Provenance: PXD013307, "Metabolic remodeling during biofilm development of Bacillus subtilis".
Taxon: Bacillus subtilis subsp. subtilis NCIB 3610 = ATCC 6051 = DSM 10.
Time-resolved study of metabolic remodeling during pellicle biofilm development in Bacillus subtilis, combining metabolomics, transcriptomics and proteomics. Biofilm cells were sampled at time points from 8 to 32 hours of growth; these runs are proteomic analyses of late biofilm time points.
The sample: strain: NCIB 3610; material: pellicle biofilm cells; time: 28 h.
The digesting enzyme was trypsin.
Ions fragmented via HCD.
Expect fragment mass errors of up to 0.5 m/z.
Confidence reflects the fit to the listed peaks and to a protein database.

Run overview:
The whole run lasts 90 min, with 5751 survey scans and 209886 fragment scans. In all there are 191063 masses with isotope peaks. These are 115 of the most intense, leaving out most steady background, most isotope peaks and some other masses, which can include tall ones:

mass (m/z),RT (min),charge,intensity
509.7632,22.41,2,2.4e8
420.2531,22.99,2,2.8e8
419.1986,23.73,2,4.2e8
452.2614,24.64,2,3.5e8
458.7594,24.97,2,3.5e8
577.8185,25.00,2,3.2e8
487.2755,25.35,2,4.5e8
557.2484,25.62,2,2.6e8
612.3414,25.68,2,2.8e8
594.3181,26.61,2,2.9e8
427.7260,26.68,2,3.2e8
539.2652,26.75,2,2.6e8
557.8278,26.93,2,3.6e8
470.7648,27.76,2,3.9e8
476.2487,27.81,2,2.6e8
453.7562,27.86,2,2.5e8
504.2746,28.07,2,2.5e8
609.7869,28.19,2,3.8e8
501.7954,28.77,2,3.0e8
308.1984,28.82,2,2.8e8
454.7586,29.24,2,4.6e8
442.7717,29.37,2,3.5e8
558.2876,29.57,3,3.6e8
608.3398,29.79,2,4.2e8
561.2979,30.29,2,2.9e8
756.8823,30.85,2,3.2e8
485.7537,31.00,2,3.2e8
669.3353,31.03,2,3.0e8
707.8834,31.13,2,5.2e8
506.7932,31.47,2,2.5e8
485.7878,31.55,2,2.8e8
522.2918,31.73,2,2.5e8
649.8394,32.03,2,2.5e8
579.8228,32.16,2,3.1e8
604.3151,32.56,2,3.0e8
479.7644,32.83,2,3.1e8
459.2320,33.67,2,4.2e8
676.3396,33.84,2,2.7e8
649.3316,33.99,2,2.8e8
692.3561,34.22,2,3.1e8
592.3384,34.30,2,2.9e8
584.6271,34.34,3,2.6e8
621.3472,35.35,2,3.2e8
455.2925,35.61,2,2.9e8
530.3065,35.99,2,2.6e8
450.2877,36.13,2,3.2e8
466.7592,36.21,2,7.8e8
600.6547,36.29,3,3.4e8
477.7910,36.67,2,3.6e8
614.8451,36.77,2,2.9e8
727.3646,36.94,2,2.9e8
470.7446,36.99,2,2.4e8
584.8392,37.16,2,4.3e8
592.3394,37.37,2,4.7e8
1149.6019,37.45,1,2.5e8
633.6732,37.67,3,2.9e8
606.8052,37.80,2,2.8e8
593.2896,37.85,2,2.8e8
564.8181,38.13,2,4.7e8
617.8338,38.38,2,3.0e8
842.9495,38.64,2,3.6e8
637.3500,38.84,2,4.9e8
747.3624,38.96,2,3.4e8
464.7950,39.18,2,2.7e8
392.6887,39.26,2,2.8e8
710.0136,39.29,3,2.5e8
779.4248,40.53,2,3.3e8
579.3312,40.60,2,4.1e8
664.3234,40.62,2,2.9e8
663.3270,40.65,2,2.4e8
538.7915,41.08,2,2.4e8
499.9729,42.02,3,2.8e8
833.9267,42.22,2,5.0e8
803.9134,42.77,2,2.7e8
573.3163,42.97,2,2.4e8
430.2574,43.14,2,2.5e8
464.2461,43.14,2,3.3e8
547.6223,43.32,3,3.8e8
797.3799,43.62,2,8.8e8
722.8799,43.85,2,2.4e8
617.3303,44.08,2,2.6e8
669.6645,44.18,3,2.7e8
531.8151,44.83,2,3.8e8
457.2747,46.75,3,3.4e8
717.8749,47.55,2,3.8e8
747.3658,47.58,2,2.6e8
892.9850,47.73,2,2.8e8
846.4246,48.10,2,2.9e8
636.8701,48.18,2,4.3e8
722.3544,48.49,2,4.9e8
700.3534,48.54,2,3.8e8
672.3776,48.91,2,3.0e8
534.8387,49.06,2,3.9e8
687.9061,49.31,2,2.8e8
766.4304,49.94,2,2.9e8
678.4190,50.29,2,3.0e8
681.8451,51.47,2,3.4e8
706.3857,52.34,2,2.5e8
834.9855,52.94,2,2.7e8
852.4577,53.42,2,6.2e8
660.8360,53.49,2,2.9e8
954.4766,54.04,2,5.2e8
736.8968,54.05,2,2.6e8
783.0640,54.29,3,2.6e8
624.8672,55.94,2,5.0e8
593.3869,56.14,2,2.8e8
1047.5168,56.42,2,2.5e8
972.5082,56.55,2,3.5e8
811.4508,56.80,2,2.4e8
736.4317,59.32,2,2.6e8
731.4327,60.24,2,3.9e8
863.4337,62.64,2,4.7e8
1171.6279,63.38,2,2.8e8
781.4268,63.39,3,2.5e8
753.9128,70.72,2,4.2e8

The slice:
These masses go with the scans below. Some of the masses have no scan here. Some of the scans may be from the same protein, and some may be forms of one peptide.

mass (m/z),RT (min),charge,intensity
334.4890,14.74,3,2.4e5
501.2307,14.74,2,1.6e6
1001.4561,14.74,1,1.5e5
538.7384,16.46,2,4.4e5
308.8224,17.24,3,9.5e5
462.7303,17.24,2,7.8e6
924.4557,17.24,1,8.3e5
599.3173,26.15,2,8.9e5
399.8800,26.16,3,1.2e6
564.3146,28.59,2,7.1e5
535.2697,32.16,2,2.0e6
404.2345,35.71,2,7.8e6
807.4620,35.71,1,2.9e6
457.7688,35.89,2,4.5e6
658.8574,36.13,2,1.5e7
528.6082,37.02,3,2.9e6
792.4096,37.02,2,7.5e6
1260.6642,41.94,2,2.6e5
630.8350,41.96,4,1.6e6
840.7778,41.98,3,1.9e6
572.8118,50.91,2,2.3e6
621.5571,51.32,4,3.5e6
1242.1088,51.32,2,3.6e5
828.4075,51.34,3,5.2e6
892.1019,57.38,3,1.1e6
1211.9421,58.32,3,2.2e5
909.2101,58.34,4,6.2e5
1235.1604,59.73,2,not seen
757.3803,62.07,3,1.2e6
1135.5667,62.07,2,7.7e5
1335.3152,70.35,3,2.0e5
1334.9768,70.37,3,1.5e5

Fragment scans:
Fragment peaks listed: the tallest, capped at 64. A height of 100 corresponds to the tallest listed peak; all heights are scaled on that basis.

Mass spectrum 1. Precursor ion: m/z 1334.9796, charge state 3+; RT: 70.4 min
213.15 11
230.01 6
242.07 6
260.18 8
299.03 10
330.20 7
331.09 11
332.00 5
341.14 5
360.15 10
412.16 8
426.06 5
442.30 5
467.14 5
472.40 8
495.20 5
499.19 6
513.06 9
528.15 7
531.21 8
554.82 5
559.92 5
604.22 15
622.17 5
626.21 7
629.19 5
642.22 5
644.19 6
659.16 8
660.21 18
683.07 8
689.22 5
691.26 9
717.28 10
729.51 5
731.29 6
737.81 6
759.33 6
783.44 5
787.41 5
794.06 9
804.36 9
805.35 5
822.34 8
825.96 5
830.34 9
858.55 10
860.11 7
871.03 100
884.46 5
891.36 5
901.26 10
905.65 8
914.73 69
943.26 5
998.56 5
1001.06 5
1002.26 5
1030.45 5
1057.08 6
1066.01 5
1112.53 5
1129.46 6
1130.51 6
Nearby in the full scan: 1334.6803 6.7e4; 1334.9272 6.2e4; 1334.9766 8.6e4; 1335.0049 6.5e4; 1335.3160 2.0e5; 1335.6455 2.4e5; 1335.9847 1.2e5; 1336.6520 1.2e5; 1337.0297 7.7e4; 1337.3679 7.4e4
Peptide candidates: {"NDSITIDEIEELSPDFLMISPGPC[+57.0215]SPDEAGISLEAIK": "90%"}
Ions assigned:
- b2, 230.01
- y2-18, 242.07
- y2, 260.18
- b3-18, 299.03
- y3, 331.09
- b4-18, 412.16
- b5-18, 513.06
- b5, 531.21
- b6-18, 626.21
- y6-18, 642.22
- b6, 644.19
- y6, 660.21
- b7, 759.33
- y15^2, 794.06
- y16^2, 822.34
- y8, 830.34
- y17^2, 871.03
- y9, 901.26
- y18-18^2 or y18-17^2, 905.65
- y18^2, 914.73
- y10, 1030.45

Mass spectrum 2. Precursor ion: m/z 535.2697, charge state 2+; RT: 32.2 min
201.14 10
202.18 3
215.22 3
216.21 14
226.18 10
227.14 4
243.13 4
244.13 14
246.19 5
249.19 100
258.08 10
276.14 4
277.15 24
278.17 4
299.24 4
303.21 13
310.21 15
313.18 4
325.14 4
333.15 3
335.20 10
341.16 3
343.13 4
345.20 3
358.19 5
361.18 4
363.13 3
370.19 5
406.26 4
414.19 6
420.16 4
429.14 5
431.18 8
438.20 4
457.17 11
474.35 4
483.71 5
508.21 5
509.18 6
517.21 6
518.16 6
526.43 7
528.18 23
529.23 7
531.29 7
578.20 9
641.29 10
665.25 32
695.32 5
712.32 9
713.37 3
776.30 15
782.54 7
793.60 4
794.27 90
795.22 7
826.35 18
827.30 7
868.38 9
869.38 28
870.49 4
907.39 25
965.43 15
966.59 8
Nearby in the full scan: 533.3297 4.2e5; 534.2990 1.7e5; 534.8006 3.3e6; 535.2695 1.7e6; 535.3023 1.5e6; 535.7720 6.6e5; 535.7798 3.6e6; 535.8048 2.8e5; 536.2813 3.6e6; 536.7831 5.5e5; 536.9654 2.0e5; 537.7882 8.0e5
Peptide candidates: {"NENAIAFYK": "99%"}
Ions assigned:
- b2, 244.13
- y2, 310.21
- b3-17, 341.16
- b3, 358.19
- b4, 429.14
- y3, 457.17
- y4, 528.18
- y4+i, 529.23
- y5, 641.29
- y6-17, 695.32
- y6, 712.32
- y6+i, 713.37
- y7, 826.35
- y7+i, 827.30

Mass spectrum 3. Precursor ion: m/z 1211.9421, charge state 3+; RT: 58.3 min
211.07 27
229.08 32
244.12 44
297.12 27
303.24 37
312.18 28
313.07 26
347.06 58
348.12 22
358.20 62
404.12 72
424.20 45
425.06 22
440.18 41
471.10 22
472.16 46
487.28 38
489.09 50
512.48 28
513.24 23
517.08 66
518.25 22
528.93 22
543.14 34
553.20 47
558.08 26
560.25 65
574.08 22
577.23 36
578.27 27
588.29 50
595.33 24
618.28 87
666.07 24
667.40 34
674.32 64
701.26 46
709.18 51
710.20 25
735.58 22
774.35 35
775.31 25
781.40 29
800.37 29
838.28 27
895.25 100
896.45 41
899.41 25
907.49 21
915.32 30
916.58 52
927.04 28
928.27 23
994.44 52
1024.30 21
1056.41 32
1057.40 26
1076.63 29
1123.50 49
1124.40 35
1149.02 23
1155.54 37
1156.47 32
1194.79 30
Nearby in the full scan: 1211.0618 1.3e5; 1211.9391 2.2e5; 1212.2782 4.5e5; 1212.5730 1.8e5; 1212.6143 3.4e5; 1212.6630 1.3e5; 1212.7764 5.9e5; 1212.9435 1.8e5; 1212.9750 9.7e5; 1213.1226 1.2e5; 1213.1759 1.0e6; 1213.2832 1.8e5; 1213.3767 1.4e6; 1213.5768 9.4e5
Peptide candidates: {"NEITHADFQVVNMSEDIEVEVPIHLTGEAIGVK": "90%"}
Ions assigned:
- b2, 244.12
- y3, 303.24
- y5, 487.28
- b9^2, 528.93
- b5, 595.33
- y13^2, 667.40
- y8, 774.35
- b7, 781.40
- b9, 1056.41
- b9+i, 1057.40
- b10, 1155.54
- b10+i, 1156.47

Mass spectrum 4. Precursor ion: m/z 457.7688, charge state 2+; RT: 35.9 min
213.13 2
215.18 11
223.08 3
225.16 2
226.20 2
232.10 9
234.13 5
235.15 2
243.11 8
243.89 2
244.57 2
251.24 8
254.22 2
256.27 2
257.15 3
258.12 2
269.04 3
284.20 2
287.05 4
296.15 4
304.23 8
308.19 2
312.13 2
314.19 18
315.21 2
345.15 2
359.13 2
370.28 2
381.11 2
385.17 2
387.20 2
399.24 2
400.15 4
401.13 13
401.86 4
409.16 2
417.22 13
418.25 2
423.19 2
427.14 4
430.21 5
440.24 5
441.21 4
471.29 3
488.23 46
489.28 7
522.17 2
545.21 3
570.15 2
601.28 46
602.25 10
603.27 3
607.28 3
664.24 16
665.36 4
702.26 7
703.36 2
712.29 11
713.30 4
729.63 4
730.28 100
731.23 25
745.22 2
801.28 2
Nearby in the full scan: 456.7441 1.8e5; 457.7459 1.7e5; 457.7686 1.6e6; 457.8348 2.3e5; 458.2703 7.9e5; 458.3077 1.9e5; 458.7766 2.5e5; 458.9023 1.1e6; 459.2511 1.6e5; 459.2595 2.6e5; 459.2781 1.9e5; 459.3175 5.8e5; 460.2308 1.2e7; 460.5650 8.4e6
Peptide candidates: {"AIEIALER": "99%"}
Ions assigned:
- y2-17, 287.05
- b3-18, 296.15
- y2, 304.23
- b3, 314.19
- y3-17, 400.15
- y3, 417.22
- y3+i, 418.25
- b4, 427.14
- y4-17, 471.29
- y4, 488.23
- y4+i, 489.28
- y5, 601.28
- y5+i, 602.25
- y6-18 or a7, 712.29
- y6, 730.28
- y6+i, 731.23

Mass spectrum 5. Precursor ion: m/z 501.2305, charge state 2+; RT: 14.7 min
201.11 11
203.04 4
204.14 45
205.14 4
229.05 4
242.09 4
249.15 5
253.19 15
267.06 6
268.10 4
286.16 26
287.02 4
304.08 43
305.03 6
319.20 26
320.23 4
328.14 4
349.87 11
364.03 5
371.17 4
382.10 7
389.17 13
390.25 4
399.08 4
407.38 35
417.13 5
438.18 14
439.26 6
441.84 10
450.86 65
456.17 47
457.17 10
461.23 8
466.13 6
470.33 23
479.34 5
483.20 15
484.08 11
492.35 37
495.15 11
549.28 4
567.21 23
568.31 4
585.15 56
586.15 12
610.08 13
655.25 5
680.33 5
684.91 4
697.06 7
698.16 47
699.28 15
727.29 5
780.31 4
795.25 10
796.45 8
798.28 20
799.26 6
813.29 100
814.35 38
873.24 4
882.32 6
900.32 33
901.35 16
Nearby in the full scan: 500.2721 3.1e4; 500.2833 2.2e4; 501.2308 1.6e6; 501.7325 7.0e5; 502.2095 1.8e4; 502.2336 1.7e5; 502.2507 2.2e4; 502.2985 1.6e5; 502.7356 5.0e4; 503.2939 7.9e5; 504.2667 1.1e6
Peptide candidates: {"TSDIEHDGK": "99%"}
Ions assigned:
- y2, 204.14
- b3-18, 286.16
- b3, 304.08
- y3, 319.20
- y6^2, 349.87
- a4, 389.17
- b4-18, 399.08
- y7^2, 407.38
- b4, 417.13
- y4-18, 438.18
- y8-18^2, 441.84
- y8^2, 450.86
- y4, 456.17
- y4+i, 457.17
- prec-18^2, 492.35
- y5-18, 567.21
- y5-18+i, 568.31
- y5, 585.15
- y5+i, 586.15
- a6, 655.25
- y6-18, 680.33
- y6, 698.16
- y6+i, 699.28
- b7-18, 780.31
- y7-18, 795.25
- b7, 798.28
- b7+i, 799.26
- y7, 813.29
- y7+i, 814.35
- y8-18, 882.32
- y8, 900.32
- y8+i, 901.35

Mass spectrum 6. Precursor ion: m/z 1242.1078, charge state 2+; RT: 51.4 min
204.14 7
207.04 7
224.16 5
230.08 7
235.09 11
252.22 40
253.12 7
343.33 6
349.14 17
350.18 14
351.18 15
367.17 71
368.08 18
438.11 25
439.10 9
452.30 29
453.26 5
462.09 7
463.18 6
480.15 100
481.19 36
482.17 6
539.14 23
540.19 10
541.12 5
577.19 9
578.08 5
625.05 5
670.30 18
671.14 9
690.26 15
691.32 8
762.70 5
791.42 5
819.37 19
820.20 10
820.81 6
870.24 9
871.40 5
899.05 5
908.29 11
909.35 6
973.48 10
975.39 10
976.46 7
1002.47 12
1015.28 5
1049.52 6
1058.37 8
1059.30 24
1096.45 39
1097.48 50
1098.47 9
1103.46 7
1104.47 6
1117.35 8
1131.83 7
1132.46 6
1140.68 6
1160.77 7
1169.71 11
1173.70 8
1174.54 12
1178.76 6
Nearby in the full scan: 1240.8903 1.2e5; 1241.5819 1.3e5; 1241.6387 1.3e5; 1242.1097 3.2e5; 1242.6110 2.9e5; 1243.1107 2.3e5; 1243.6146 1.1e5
Peptide candidates: {"HNDLPIEGVQFHPESIMTSFGK": "99%"}
Ions assigned:
- y2, 204.14
- a2, 224.16
- b2-17, 235.09
- b2, 252.22
- b3-18, 349.14
- y3, 351.18
- b3, 367.17
- b3+i, 368.08
- y4, 438.11
- y4+i, 439.10
- b4-18, 462.09
- b4, 480.15
- b4+i, 481.19
- y5, 539.14
- y5+i, 540.19
- b5, 577.19
- y6, 670.30
- y6+i, 671.14
- b6, 690.26
- b6+i, 691.32
- a7, 791.42
- b7, 819.37
- b7+i, 820.20
- y8, 870.24
- y8+i, 871.40
- b9, 975.39
- b9+i, 976.46
- y18^2, 1002.47
- y19^2, 1059.30
- y10, 1096.45
- b10, 1103.46
- b10+i, 1104.47
- y21^2, 1173.70

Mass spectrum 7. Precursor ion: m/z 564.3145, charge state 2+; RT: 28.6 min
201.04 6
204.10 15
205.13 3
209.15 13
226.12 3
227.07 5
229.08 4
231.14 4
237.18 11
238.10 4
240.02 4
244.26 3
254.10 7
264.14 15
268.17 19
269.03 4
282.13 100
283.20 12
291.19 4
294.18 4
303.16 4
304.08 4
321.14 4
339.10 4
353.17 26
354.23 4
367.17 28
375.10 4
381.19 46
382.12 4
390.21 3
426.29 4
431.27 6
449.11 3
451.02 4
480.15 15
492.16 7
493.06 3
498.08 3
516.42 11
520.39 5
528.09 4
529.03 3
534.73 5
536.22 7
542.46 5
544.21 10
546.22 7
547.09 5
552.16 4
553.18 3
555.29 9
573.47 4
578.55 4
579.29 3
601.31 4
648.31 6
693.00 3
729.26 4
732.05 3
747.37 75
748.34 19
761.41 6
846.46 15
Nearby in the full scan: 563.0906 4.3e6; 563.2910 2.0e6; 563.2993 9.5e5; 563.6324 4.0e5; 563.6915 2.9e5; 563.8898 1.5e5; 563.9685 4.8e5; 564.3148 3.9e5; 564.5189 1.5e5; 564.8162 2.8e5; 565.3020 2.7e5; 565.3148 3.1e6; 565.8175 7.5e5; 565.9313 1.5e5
Peptide candidates: {"SGHVPGIIYGK": "99%"}
Ions assigned:
- y2, 204.10
- a3, 254.10
- b3-18, 264.14
- b6^2, 268.17
- b3, 282.13
- a4, 353.17
- y3, 367.17
- b4, 381.19
- b4+i, 382.12
- y4, 480.15
- prec-18^2, 555.29
- b7, 648.31
- y7, 747.37
- y7+i, 748.34
- b8, 761.41
- y8, 846.46

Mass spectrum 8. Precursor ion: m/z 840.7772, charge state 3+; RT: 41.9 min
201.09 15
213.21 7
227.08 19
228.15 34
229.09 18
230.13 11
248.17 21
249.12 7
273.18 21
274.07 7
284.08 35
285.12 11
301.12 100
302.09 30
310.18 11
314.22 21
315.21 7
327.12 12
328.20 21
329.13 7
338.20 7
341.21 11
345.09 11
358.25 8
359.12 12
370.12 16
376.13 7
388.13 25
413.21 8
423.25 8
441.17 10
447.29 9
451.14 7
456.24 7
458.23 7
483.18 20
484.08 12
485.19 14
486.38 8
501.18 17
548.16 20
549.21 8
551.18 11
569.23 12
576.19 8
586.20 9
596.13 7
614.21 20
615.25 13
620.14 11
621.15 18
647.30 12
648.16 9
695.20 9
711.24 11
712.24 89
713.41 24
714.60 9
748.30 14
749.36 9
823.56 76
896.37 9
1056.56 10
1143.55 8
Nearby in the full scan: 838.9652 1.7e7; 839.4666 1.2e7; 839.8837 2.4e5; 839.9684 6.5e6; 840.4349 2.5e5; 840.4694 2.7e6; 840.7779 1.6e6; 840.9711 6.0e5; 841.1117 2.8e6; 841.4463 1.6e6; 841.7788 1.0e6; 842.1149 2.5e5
Peptide candidates: {"YHSLIVKPETLPSC[+57.0215]FTVTAQTK": "99%"}
Ions assigned:
- y2, 248.17
- a2, 273.18
- b2, 301.12
- y3-18, 358.25
- y3-17, 359.12
- b3-18, 370.12
- y3, 376.13
- b3, 388.13
- y4, 447.29
- b4-18, 483.18
- b4, 501.18
- y5, 548.16
- y5+i, 549.21
- b5-18, 596.13
- b5, 614.21
- y11^2, 620.14
- y6, 647.30
- y7, 748.30
- y7+i, 749.36
- b7-18, 823.56

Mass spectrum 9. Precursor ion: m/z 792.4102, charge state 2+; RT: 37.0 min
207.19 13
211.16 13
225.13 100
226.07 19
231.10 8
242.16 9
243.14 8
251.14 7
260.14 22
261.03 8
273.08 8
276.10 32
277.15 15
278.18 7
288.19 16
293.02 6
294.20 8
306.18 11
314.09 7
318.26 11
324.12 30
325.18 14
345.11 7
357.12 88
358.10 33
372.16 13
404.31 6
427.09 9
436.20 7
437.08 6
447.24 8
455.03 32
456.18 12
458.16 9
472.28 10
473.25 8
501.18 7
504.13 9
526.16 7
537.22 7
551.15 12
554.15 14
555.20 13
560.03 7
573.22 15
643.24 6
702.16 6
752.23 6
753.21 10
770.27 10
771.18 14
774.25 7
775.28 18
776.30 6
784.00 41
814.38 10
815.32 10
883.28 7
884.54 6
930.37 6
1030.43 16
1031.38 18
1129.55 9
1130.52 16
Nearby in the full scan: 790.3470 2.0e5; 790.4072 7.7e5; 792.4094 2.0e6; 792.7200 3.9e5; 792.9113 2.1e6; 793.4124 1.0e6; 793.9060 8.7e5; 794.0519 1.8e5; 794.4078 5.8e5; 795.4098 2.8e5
Peptide candidates: {"HSVMVTDLQTDPLK": "99%"}
Ions assigned:
- b2, 225.13
- y2-18, 242.16
- y2, 260.14
- b3-18, 306.18
- b3, 324.12
- y3, 357.12
- a4, 427.09
- b4, 455.03
- b4+i, 456.18
- y4, 472.28
- a5, 526.16
- b5, 554.15
- y5, 573.22
- b7-18, 752.23
- b7, 770.27
- y7, 814.38
- b8, 883.28
- y9, 1030.43
- y10, 1129.55

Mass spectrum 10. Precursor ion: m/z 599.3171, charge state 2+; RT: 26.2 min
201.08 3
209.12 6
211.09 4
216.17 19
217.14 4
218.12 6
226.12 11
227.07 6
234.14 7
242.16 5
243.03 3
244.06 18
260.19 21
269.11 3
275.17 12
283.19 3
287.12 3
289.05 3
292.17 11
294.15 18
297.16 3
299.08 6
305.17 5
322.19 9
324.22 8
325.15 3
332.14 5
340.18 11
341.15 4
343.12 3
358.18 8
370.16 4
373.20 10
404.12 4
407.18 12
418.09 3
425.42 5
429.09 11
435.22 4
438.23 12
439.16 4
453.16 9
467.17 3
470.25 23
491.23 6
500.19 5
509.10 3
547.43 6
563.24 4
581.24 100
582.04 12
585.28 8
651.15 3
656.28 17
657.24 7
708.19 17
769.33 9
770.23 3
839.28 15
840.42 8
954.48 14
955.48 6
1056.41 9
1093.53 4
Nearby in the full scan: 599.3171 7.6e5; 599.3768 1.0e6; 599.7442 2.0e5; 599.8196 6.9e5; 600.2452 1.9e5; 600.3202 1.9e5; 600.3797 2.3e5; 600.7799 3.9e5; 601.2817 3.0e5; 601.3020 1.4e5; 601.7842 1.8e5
Relative to scan 2, this peptide measures about 128.09 Da heavier. Shared peaks include scan 2's b2, b3 and b4. Moved by the same mass: scan 2's y2 to 438.23 (y3 here), y3 to 585.28 (y4 here), y4 to 656.28 (y5 here), y5 to 769.33 (y6 here), y7 to 954.48 (y8 here).
Peptide candidates: {"NENAIAFYKK": "99%"}
Ions assigned:
- a2, 216.17
- b2-18, 226.12
- b2, 244.06
- y2, 275.17
- b3-18, 340.18
- b3, 358.18
- b4, 429.09
- y3, 438.23
- y3+i, 439.16
- y4, 585.28
- y5, 656.28
- y5+i, 657.24
- y6, 769.33
- y6+i, 770.23
- y8, 954.48
- y8+i, 955.48

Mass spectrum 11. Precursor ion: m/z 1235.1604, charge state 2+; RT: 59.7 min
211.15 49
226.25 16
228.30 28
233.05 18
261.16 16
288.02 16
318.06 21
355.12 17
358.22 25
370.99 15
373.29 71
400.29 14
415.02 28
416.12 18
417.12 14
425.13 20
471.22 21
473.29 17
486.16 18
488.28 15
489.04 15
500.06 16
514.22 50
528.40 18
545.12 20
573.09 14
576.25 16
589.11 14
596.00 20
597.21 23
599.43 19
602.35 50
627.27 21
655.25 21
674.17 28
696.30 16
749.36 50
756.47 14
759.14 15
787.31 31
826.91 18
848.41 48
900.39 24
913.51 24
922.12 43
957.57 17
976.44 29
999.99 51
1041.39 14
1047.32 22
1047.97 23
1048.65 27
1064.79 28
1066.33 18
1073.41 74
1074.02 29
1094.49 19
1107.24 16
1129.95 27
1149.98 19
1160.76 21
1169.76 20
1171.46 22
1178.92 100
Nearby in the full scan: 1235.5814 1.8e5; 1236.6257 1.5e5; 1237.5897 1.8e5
Peptide candidates: {"IPIFGVC[+57.0215]LGHQSIAQVFGGDVVR": "99%"}
Ions assigned:
- b2, 211.15
- y3-18, 355.12
- y3, 373.29
- b4, 471.22
- y4, 488.28
- b5, 528.40
- y5, 545.12
- a6, 599.43
- y6, 602.35
- b6, 627.27
- y7, 749.36
- b7, 787.31
- y8, 848.41
- b8, 900.39
- y17^2, 922.12
- b9, 957.57
- y9, 976.44
- y19^2, 999.99
- y20^2, 1073.41
- b10, 1094.49
- y11, 1160.76
- y22^2, 1178.92

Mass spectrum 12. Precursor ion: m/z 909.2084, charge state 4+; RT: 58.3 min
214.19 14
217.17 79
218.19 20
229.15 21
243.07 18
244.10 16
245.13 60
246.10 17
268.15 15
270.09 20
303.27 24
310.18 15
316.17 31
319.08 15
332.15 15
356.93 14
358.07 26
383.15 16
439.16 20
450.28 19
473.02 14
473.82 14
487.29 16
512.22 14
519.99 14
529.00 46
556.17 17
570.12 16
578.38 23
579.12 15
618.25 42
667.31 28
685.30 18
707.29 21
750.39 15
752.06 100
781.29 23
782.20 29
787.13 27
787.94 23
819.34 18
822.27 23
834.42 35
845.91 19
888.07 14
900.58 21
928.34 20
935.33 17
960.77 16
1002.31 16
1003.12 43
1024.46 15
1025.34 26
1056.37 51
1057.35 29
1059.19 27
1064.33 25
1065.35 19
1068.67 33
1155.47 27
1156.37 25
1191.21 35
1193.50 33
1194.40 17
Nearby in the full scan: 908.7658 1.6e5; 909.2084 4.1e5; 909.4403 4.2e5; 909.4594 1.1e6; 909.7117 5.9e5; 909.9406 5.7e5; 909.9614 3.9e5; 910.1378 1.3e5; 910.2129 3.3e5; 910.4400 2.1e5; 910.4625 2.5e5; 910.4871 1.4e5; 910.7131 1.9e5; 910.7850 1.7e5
Same neutral mass as scan 3, in a different charge state and at about the same time. Shared peaks include scan 3's b7, b9, b9^2, b10, y3, y5 and y13^2.
Peptide candidates: {"NEITHADFQVVNMSEDIEVEVPIHLTGEAIGVK": "99%"}
Ions assigned:
- y2-17, 229.15
- y3, 303.27
- b3, 356.93
- y5, 487.29
- b9^2, 529.00
- y13^2, 667.31
- b7, 781.29
- y16^2, 845.91
- b8, 928.34
- y10 or y19^2, 1024.46
- b9, 1056.37
- b9+i, 1057.35
- b10, 1155.47

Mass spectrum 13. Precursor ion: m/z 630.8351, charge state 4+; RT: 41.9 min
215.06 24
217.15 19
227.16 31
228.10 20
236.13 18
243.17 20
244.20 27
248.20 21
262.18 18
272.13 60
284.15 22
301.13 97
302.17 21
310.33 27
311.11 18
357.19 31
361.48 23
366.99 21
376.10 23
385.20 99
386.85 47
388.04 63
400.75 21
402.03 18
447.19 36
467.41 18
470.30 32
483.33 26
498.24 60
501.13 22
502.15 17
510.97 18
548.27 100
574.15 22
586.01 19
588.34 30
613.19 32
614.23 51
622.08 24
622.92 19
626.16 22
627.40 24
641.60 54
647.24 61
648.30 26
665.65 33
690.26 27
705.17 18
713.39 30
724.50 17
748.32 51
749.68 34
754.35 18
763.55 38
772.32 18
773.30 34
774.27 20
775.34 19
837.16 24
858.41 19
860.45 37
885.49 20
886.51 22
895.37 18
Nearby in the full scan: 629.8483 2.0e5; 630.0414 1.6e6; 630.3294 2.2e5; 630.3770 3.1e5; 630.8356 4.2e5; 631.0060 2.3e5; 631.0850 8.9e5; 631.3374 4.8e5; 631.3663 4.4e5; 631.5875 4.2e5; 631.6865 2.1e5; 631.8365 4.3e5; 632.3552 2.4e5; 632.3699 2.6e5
Same neutral mass as scan 8, in a different charge state and at about the same time. Recurring here: that scan's b4, b5, y2, y3, y4, y5, y6 and y7.
Peptide candidates: {"YHSLIVKPETLPSC[+57.0215]FTVTAQTK": "99%"}
Ions assigned:
- y2, 248.20
- b2, 301.13
- b6^2, 357.19
- y3, 376.10
- b3, 388.04
- y4, 447.19
- b4, 501.13
- y5, 548.27
- b5, 614.23
- b11^2, 641.60
- y6, 647.24
- y6+i, 648.30
- b6, 713.39
- b13-18^2, 724.50
- y7, 748.32
- y8, 895.37

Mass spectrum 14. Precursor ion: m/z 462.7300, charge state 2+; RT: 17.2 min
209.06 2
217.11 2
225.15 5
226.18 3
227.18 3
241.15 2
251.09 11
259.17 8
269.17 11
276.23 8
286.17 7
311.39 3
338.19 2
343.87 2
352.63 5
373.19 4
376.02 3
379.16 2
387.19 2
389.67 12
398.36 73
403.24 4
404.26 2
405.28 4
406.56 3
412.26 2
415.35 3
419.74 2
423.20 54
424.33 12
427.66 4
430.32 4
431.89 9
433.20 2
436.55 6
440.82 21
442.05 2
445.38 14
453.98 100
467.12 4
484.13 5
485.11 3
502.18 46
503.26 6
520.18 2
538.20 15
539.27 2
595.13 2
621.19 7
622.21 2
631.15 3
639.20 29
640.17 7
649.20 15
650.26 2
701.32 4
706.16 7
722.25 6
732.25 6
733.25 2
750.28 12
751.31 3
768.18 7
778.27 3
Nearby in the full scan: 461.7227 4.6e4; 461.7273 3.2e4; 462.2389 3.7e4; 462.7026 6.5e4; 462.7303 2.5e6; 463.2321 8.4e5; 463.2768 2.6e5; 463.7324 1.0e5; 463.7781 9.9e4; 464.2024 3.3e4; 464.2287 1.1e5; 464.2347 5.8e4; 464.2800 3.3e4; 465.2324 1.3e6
Peptide candidates: {"ERTDFTR": "99%"}
Ions assigned:
- b2-17, 269.17
- y2, 276.23
- b2, 286.17
- b3, 387.19
- y6^2, 398.36
- y3, 423.20
- y3+i, 424.33
- prec-18^2, 453.98
- b4-18, 484.13
- b4, 502.18
- b4+i, 503.26
- y4-18, 520.18
- y4, 538.20
- y4+i, 539.27
- b5-18, 631.15
- y5, 639.20
- y5+i, 640.17
- b5, 649.20
- b5+i, 650.26
- b6-18, 732.25
- b6, 750.28
- b6+i, 751.31

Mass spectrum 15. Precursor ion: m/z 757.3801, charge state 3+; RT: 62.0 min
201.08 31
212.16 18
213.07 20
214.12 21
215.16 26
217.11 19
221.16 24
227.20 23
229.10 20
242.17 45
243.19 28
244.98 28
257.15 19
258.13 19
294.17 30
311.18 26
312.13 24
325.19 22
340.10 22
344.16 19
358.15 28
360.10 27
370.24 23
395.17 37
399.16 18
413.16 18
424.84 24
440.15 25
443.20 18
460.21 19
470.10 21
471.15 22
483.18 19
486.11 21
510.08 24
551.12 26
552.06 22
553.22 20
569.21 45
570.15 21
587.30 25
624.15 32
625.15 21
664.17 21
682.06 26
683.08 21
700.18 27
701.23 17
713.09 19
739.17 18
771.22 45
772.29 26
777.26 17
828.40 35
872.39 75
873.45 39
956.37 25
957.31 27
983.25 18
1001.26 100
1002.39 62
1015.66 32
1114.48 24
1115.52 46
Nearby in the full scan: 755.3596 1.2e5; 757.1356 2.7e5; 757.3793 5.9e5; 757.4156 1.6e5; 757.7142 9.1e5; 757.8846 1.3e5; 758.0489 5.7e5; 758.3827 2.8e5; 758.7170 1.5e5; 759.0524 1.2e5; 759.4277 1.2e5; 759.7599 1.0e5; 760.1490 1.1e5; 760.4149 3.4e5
Peptide candidates: {"EDLQTLQQLSIETFNDTFK": "99%"}
Ions assigned:
- b2, 244.98
- y2, 294.17
- b3-18, 340.10
- b3, 358.15
- y3, 395.17
- b4, 486.11
- y4, 510.08
- b5-18, 569.21
- b5-18+i, 570.15
- b5, 587.30
- y5, 624.15
- b6 or b12^2, 700.18
- y6, 771.22
- y6+i, 772.29
- b7, 828.40
- y7, 872.39
- y7+i, 873.45
- b8, 956.37
- y16^2, 957.31
- y8, 1001.26
- y8+i, 1002.39
- y9, 1114.48

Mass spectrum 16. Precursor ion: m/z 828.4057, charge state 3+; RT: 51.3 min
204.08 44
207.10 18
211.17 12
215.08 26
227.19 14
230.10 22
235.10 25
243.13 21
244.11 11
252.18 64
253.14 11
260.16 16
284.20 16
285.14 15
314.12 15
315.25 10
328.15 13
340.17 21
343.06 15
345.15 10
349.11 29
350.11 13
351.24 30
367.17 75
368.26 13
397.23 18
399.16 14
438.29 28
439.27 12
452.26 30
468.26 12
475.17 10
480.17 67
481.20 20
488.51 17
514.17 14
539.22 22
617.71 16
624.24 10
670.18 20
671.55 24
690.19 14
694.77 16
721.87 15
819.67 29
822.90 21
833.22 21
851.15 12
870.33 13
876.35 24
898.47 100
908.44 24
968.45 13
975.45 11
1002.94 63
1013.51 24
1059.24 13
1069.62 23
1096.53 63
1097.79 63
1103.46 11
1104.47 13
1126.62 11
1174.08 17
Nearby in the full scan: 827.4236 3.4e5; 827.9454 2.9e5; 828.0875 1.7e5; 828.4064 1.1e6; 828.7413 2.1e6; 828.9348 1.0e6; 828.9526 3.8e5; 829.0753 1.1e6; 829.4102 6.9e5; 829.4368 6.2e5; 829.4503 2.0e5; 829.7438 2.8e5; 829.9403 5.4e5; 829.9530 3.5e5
Same neutral mass as scan 6, in a different charge state and at about the same time. Shared peaks include scan 6's y4, y5, y6, y8, y10, y18^2, y19^2 and y21^2.
Peptide candidates: {"HNDLPIEGVQFHPESIMTSFGK": "99%"}
Ions assigned:
- y2, 204.08
- b2-17, 235.10
- b2, 252.18
- b3-18, 349.11
- y3, 351.24
- b3, 367.17
- b3+i, 368.26
- y4, 438.29
- b4, 480.17
- b4+i, 481.20
- b9^2, 488.51
- y5, 539.22
- y6, 670.18
- y15^2, 833.22
- b15^2, 851.15
- y8, 870.33
- b8, 876.35
- b16-18^2, 898.47
- b9, 975.45
- y18^2, 1002.94
- y19^2, 1059.24
- y10, 1096.53
- b10, 1103.46
- y21^2, 1174.08

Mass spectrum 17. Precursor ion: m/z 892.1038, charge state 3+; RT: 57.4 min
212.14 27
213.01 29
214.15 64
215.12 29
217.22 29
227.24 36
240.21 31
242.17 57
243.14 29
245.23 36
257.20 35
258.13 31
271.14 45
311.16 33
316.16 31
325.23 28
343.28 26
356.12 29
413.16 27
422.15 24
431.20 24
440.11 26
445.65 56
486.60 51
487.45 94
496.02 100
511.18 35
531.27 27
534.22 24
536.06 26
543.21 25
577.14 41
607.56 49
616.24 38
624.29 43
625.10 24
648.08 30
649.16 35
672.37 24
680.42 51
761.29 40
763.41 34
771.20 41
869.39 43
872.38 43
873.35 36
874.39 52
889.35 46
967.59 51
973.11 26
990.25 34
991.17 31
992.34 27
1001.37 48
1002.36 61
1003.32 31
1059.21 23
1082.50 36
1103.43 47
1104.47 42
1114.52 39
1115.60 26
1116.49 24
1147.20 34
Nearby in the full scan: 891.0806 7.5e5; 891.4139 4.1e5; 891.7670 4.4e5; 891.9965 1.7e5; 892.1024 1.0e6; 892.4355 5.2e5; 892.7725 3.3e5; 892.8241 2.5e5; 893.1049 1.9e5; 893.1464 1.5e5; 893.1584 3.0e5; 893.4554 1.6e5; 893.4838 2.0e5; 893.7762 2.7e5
Peptide candidates: {"C[+57.0215]SREDLQTLQQLSIETFNDTFK picked at isotope +1": "99%"}
Ions assigned:
- b10^2, 616.24
- y5, 624.29
- b5, 648.08
- b11^2, 680.42
- b6, 761.29
- y6, 771.20
- y7, 872.38
- b7, 889.35
- y8, 1001.37
- b18^2, 1082.50
- b9, 1103.43
- y9, 1114.52
- y9+i, 1115.60

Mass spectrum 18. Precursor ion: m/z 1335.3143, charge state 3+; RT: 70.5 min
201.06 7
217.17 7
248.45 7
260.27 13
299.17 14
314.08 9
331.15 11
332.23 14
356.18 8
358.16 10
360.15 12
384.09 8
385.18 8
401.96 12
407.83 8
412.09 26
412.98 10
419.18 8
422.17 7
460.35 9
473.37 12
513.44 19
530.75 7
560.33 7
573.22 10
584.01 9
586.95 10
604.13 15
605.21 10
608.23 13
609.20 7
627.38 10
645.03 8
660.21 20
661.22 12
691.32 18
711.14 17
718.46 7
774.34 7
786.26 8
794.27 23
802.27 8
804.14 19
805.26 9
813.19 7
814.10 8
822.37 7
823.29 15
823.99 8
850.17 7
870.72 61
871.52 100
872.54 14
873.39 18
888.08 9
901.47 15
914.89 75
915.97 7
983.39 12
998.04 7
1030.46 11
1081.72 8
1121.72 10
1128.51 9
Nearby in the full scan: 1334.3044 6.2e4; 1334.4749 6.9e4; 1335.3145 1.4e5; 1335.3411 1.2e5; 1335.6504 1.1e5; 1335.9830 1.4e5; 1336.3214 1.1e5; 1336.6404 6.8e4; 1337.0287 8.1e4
Peptide candidates: {"NDSITIDEIEELSPDFLMISPGPC[+57.0215]SPDEAGISLEAIK picked at isotope +1": "90%"}
Ions assigned:
- y2, 260.27
- y3, 331.15
- b4-18, 412.09
- b4-18+i, 412.98
- y4, 460.35
- y5, 573.22
- y6, 660.21
- y16^2, 822.37
- y17^2, 870.72
- y9, 901.47
- y18^2, 914.89
- b9-18, 983.39
- y10, 1030.46
- y11-17, 1128.51

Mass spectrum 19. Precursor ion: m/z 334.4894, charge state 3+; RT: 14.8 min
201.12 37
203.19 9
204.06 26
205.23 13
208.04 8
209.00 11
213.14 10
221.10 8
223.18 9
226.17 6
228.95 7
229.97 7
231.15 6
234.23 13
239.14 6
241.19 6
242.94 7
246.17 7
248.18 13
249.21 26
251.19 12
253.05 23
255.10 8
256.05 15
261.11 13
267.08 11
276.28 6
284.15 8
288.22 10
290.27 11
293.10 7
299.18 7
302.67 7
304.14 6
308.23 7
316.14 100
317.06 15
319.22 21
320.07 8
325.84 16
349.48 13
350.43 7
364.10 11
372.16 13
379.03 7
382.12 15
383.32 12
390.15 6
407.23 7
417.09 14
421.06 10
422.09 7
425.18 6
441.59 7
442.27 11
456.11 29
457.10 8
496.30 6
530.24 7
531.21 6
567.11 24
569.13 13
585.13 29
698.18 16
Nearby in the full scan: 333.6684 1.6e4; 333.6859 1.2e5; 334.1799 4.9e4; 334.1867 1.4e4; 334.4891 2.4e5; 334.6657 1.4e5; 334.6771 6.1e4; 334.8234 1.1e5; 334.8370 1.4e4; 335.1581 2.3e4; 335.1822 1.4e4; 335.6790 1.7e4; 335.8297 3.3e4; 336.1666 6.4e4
The same neutral mass as scan 5, in a different charge state and at about the same time. The peaks in common include scan 5's b3, b4, y2, y3, y4, y5, y6 and y7^2.
Peptide candidates: {"TSDIEHDGK": "99%"}
Ions assigned:
- y2, 204.06
- b4^2, 209.00
- y5^2, 293.10
- b3, 304.14
- y3, 319.22
- y7^2, 407.23
- b4, 417.09
- y4, 456.11
- y4+i, 457.10
- y5, 585.13
- y6, 698.18

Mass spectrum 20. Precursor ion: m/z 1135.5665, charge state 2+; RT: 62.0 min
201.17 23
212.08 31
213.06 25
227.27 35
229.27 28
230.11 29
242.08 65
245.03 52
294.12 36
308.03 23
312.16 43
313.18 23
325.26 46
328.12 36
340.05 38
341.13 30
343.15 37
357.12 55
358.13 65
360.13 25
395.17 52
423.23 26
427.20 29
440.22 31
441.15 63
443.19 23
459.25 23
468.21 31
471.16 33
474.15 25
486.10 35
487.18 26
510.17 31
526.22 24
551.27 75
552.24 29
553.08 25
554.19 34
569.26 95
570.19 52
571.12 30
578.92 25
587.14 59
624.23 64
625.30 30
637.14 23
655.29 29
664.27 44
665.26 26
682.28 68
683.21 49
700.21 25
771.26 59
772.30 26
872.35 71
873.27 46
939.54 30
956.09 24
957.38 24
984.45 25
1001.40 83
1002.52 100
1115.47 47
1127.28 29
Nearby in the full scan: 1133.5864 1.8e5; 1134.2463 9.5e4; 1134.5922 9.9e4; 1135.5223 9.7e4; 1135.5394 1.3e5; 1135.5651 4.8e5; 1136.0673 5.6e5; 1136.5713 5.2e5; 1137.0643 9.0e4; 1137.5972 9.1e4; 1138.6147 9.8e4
The same neutral mass as scan 15, in a different charge state and at about the same time. The peaks in common include scan 15's b5, y2, y3, y4, y5, y6, y7 and y8.
Peptide candidates: {"EDLQTLQQLSIETFNDTFK": "99%"}
Ions assigned:
- b2, 245.03
- y2, 294.12
- b3-18, 340.05
- b3, 358.13
- y3, 395.17
- b4-18, 468.21
- b4, 486.10
- y4, 510.17
- b5-18, 569.26
- b5, 587.14
- y5, 624.23
- y5+i, 625.30
- b6-18, 682.28
- b6, 700.21
- y6, 771.26
- y6+i, 772.30
- y7, 872.35
- y7+i, 873.27
- y8-17, 984.45
- y8, 1001.40

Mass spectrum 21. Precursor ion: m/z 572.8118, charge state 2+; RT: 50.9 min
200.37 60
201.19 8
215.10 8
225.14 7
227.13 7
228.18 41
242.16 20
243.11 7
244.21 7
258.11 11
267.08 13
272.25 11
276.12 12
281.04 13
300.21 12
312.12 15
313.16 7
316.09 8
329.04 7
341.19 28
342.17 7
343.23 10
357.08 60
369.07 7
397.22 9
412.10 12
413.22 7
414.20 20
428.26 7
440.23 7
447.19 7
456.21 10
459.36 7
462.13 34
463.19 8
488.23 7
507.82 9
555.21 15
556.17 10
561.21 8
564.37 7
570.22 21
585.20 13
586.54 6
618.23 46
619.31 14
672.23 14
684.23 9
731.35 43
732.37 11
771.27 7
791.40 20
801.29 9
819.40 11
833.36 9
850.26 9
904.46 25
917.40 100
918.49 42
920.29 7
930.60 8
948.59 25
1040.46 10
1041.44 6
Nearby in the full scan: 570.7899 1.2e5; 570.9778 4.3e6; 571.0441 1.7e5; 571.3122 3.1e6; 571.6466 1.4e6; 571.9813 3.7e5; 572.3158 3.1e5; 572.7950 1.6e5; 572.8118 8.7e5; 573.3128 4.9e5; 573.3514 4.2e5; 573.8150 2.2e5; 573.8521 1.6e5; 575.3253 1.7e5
Peptide candidates: {"NIWLGVWEK": "99%"}
Ions assigned:
- b2, 228.18
- y2-18, 258.11
- y2, 276.12
- y4^2, 281.04
- b3-17, 397.22
- b3, 414.20
- y7^2, 459.36
- y3, 462.13
- y3+i, 463.19
- y4, 561.21
- y5, 618.23
- y5+i, 619.31
- y6, 731.35
- y6+i, 732.37
- y7, 917.40
- y7+i, 918.49

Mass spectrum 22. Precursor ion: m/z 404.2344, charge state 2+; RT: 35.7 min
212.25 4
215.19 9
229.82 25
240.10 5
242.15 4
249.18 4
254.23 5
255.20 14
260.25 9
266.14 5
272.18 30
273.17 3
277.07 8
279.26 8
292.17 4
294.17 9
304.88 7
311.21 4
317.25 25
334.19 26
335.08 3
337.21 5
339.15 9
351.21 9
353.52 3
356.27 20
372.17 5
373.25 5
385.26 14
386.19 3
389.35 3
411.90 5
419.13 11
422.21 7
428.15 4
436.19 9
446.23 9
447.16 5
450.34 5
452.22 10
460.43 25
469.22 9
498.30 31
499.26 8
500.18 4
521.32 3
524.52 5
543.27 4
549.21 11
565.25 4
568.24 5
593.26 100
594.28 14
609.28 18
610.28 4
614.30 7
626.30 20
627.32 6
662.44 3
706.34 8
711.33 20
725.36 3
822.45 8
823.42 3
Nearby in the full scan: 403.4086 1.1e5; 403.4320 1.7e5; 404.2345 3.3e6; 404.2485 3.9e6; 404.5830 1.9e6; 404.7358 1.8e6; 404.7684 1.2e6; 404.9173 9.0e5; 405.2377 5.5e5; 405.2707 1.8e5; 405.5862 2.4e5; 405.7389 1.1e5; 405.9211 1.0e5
Peptide candidates: {"TIFEGLK": "98%"}
Ions assigned:
- b2, 215.19
- y2, 260.25
- y3, 317.25
- a3, 334.19
- y4, 446.23
- y5, 593.26
- y5+i, 594.28
- y6, 706.34

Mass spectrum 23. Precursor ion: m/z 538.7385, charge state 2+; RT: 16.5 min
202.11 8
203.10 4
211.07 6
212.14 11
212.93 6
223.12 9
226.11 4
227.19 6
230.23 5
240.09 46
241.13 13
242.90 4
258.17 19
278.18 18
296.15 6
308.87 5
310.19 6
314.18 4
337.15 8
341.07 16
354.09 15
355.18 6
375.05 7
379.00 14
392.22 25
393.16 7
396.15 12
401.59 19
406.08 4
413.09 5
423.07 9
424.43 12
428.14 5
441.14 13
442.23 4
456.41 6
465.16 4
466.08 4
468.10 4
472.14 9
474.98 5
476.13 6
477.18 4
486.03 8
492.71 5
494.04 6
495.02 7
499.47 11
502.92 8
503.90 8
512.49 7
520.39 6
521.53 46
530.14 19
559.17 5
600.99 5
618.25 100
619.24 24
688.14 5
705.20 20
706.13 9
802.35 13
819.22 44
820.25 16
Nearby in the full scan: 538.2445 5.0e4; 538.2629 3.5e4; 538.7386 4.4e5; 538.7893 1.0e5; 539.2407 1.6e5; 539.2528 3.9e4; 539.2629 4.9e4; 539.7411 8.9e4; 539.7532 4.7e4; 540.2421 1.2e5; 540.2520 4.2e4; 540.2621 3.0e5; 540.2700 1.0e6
Peptide candidates: {"EQNSPENMK": "99%"}
Ions assigned:
- a2, 230.23
- b2-18, 240.09
- b2, 258.17
- y2, 278.18
- b3-18, 354.09
- y3, 392.22
- y3+i, 393.16
- b4-18, 441.14
- y4, 521.53
- y5, 618.25
- y5+i, 619.24
- y6, 705.20
- y6+i, 706.13
- y7-17, 802.35
- y7, 819.22
- y7+i, 820.25

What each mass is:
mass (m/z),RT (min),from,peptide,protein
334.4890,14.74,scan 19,TSDIEHDGK,pabA
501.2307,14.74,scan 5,TSDIEHDGK,pabA
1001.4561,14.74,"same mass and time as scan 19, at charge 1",TSDIEHDGK,pabA
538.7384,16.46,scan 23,EQNSPENMK,paiA
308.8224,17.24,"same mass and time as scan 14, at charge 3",ERTDFTR,ctc
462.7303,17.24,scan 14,ERTDFTR,ctc
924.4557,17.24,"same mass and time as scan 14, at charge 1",ERTDFTR,ctc
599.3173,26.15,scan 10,NENAIAFYKK,paiA
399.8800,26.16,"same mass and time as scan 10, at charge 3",NENAIAFYKK,paiA
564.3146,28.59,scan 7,SGHVPGIIYGK,ctc
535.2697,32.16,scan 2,NENAIAFYK,paiA
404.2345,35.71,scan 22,TIFEGLK,pabA
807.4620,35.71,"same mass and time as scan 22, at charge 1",TIFEGLK,pabA
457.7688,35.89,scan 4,AIEIALER,paiA
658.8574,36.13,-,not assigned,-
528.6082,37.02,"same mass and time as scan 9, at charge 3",HSVMVTDLQTDPLK,ctc
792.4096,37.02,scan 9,HSVMVTDLQTDPLK,ctc
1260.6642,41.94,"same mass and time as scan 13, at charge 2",YHSLIVKPETLPSC[+57.0215]FTVTAQTK,pabA
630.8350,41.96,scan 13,YHSLIVKPETLPSC[+57.0215]FTVTAQTK,pabA
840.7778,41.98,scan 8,YHSLIVKPETLPSC[+57.0215]FTVTAQTK,pabA
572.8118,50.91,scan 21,NIWLGVWEK,paiA
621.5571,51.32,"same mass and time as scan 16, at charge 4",HNDLPIEGVQFHPESIMTSFGK,pabA
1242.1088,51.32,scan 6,HNDLPIEGVQFHPESIMTSFGK,pabA
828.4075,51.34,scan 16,HNDLPIEGVQFHPESIMTSFGK,pabA
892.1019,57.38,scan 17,C[+57.0215]SREDLQTLQQLSIETFNDTFK picked at isotope +1,paiA
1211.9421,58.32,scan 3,NEITHADFQVVNMSEDIEVEVPIHLTGEAIGVK,ctc
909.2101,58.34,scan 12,NEITHADFQVVNMSEDIEVEVPIHLTGEAIGVK,ctc
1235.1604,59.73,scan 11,IPIFGVC[+57.0215]LGHQSIAQVFGGDVVR,pabA
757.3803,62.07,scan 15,EDLQTLQQLSIETFNDTFK,paiA
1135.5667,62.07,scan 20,EDLQTLQQLSIETFNDTFK,paiA
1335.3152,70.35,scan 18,NDSITIDEIEELSPDFLMISPGPC[+57.0215]SPDEAGISLEAIK picked at isotope +1,pabA
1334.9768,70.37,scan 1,NDSITIDEIEELSPDFLMISPGPC[+57.0215]SPDEAGISLEAIK,pabA

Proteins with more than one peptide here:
- Scans 1, 5, 6, 8, 11, 13, 16, 18, 19 and 22: 6 peptides of Aminodeoxychorismate/anthranilate synthase component 2 (pabA, P28819). These scans cover residues 31-67, 73-95, 104-119, 127-148 and 157-178 of its 194 residues.
- Scans 2, 4, 10, 15, 17, 20, 21 and 23: 7 peptides of Spermidine/spermine N(1)-acetyltransferase (paiA, P21340). These scans cover residues 8-38, 115-122 and 126-144 of its 172 residues.
- Scans 3, 7, 9, 12 and 14: 4 peptides of General stress protein Ctc (ctc, P14194). These scans cover residues 8-14, 23-33 and 69-115 of its 204 residues.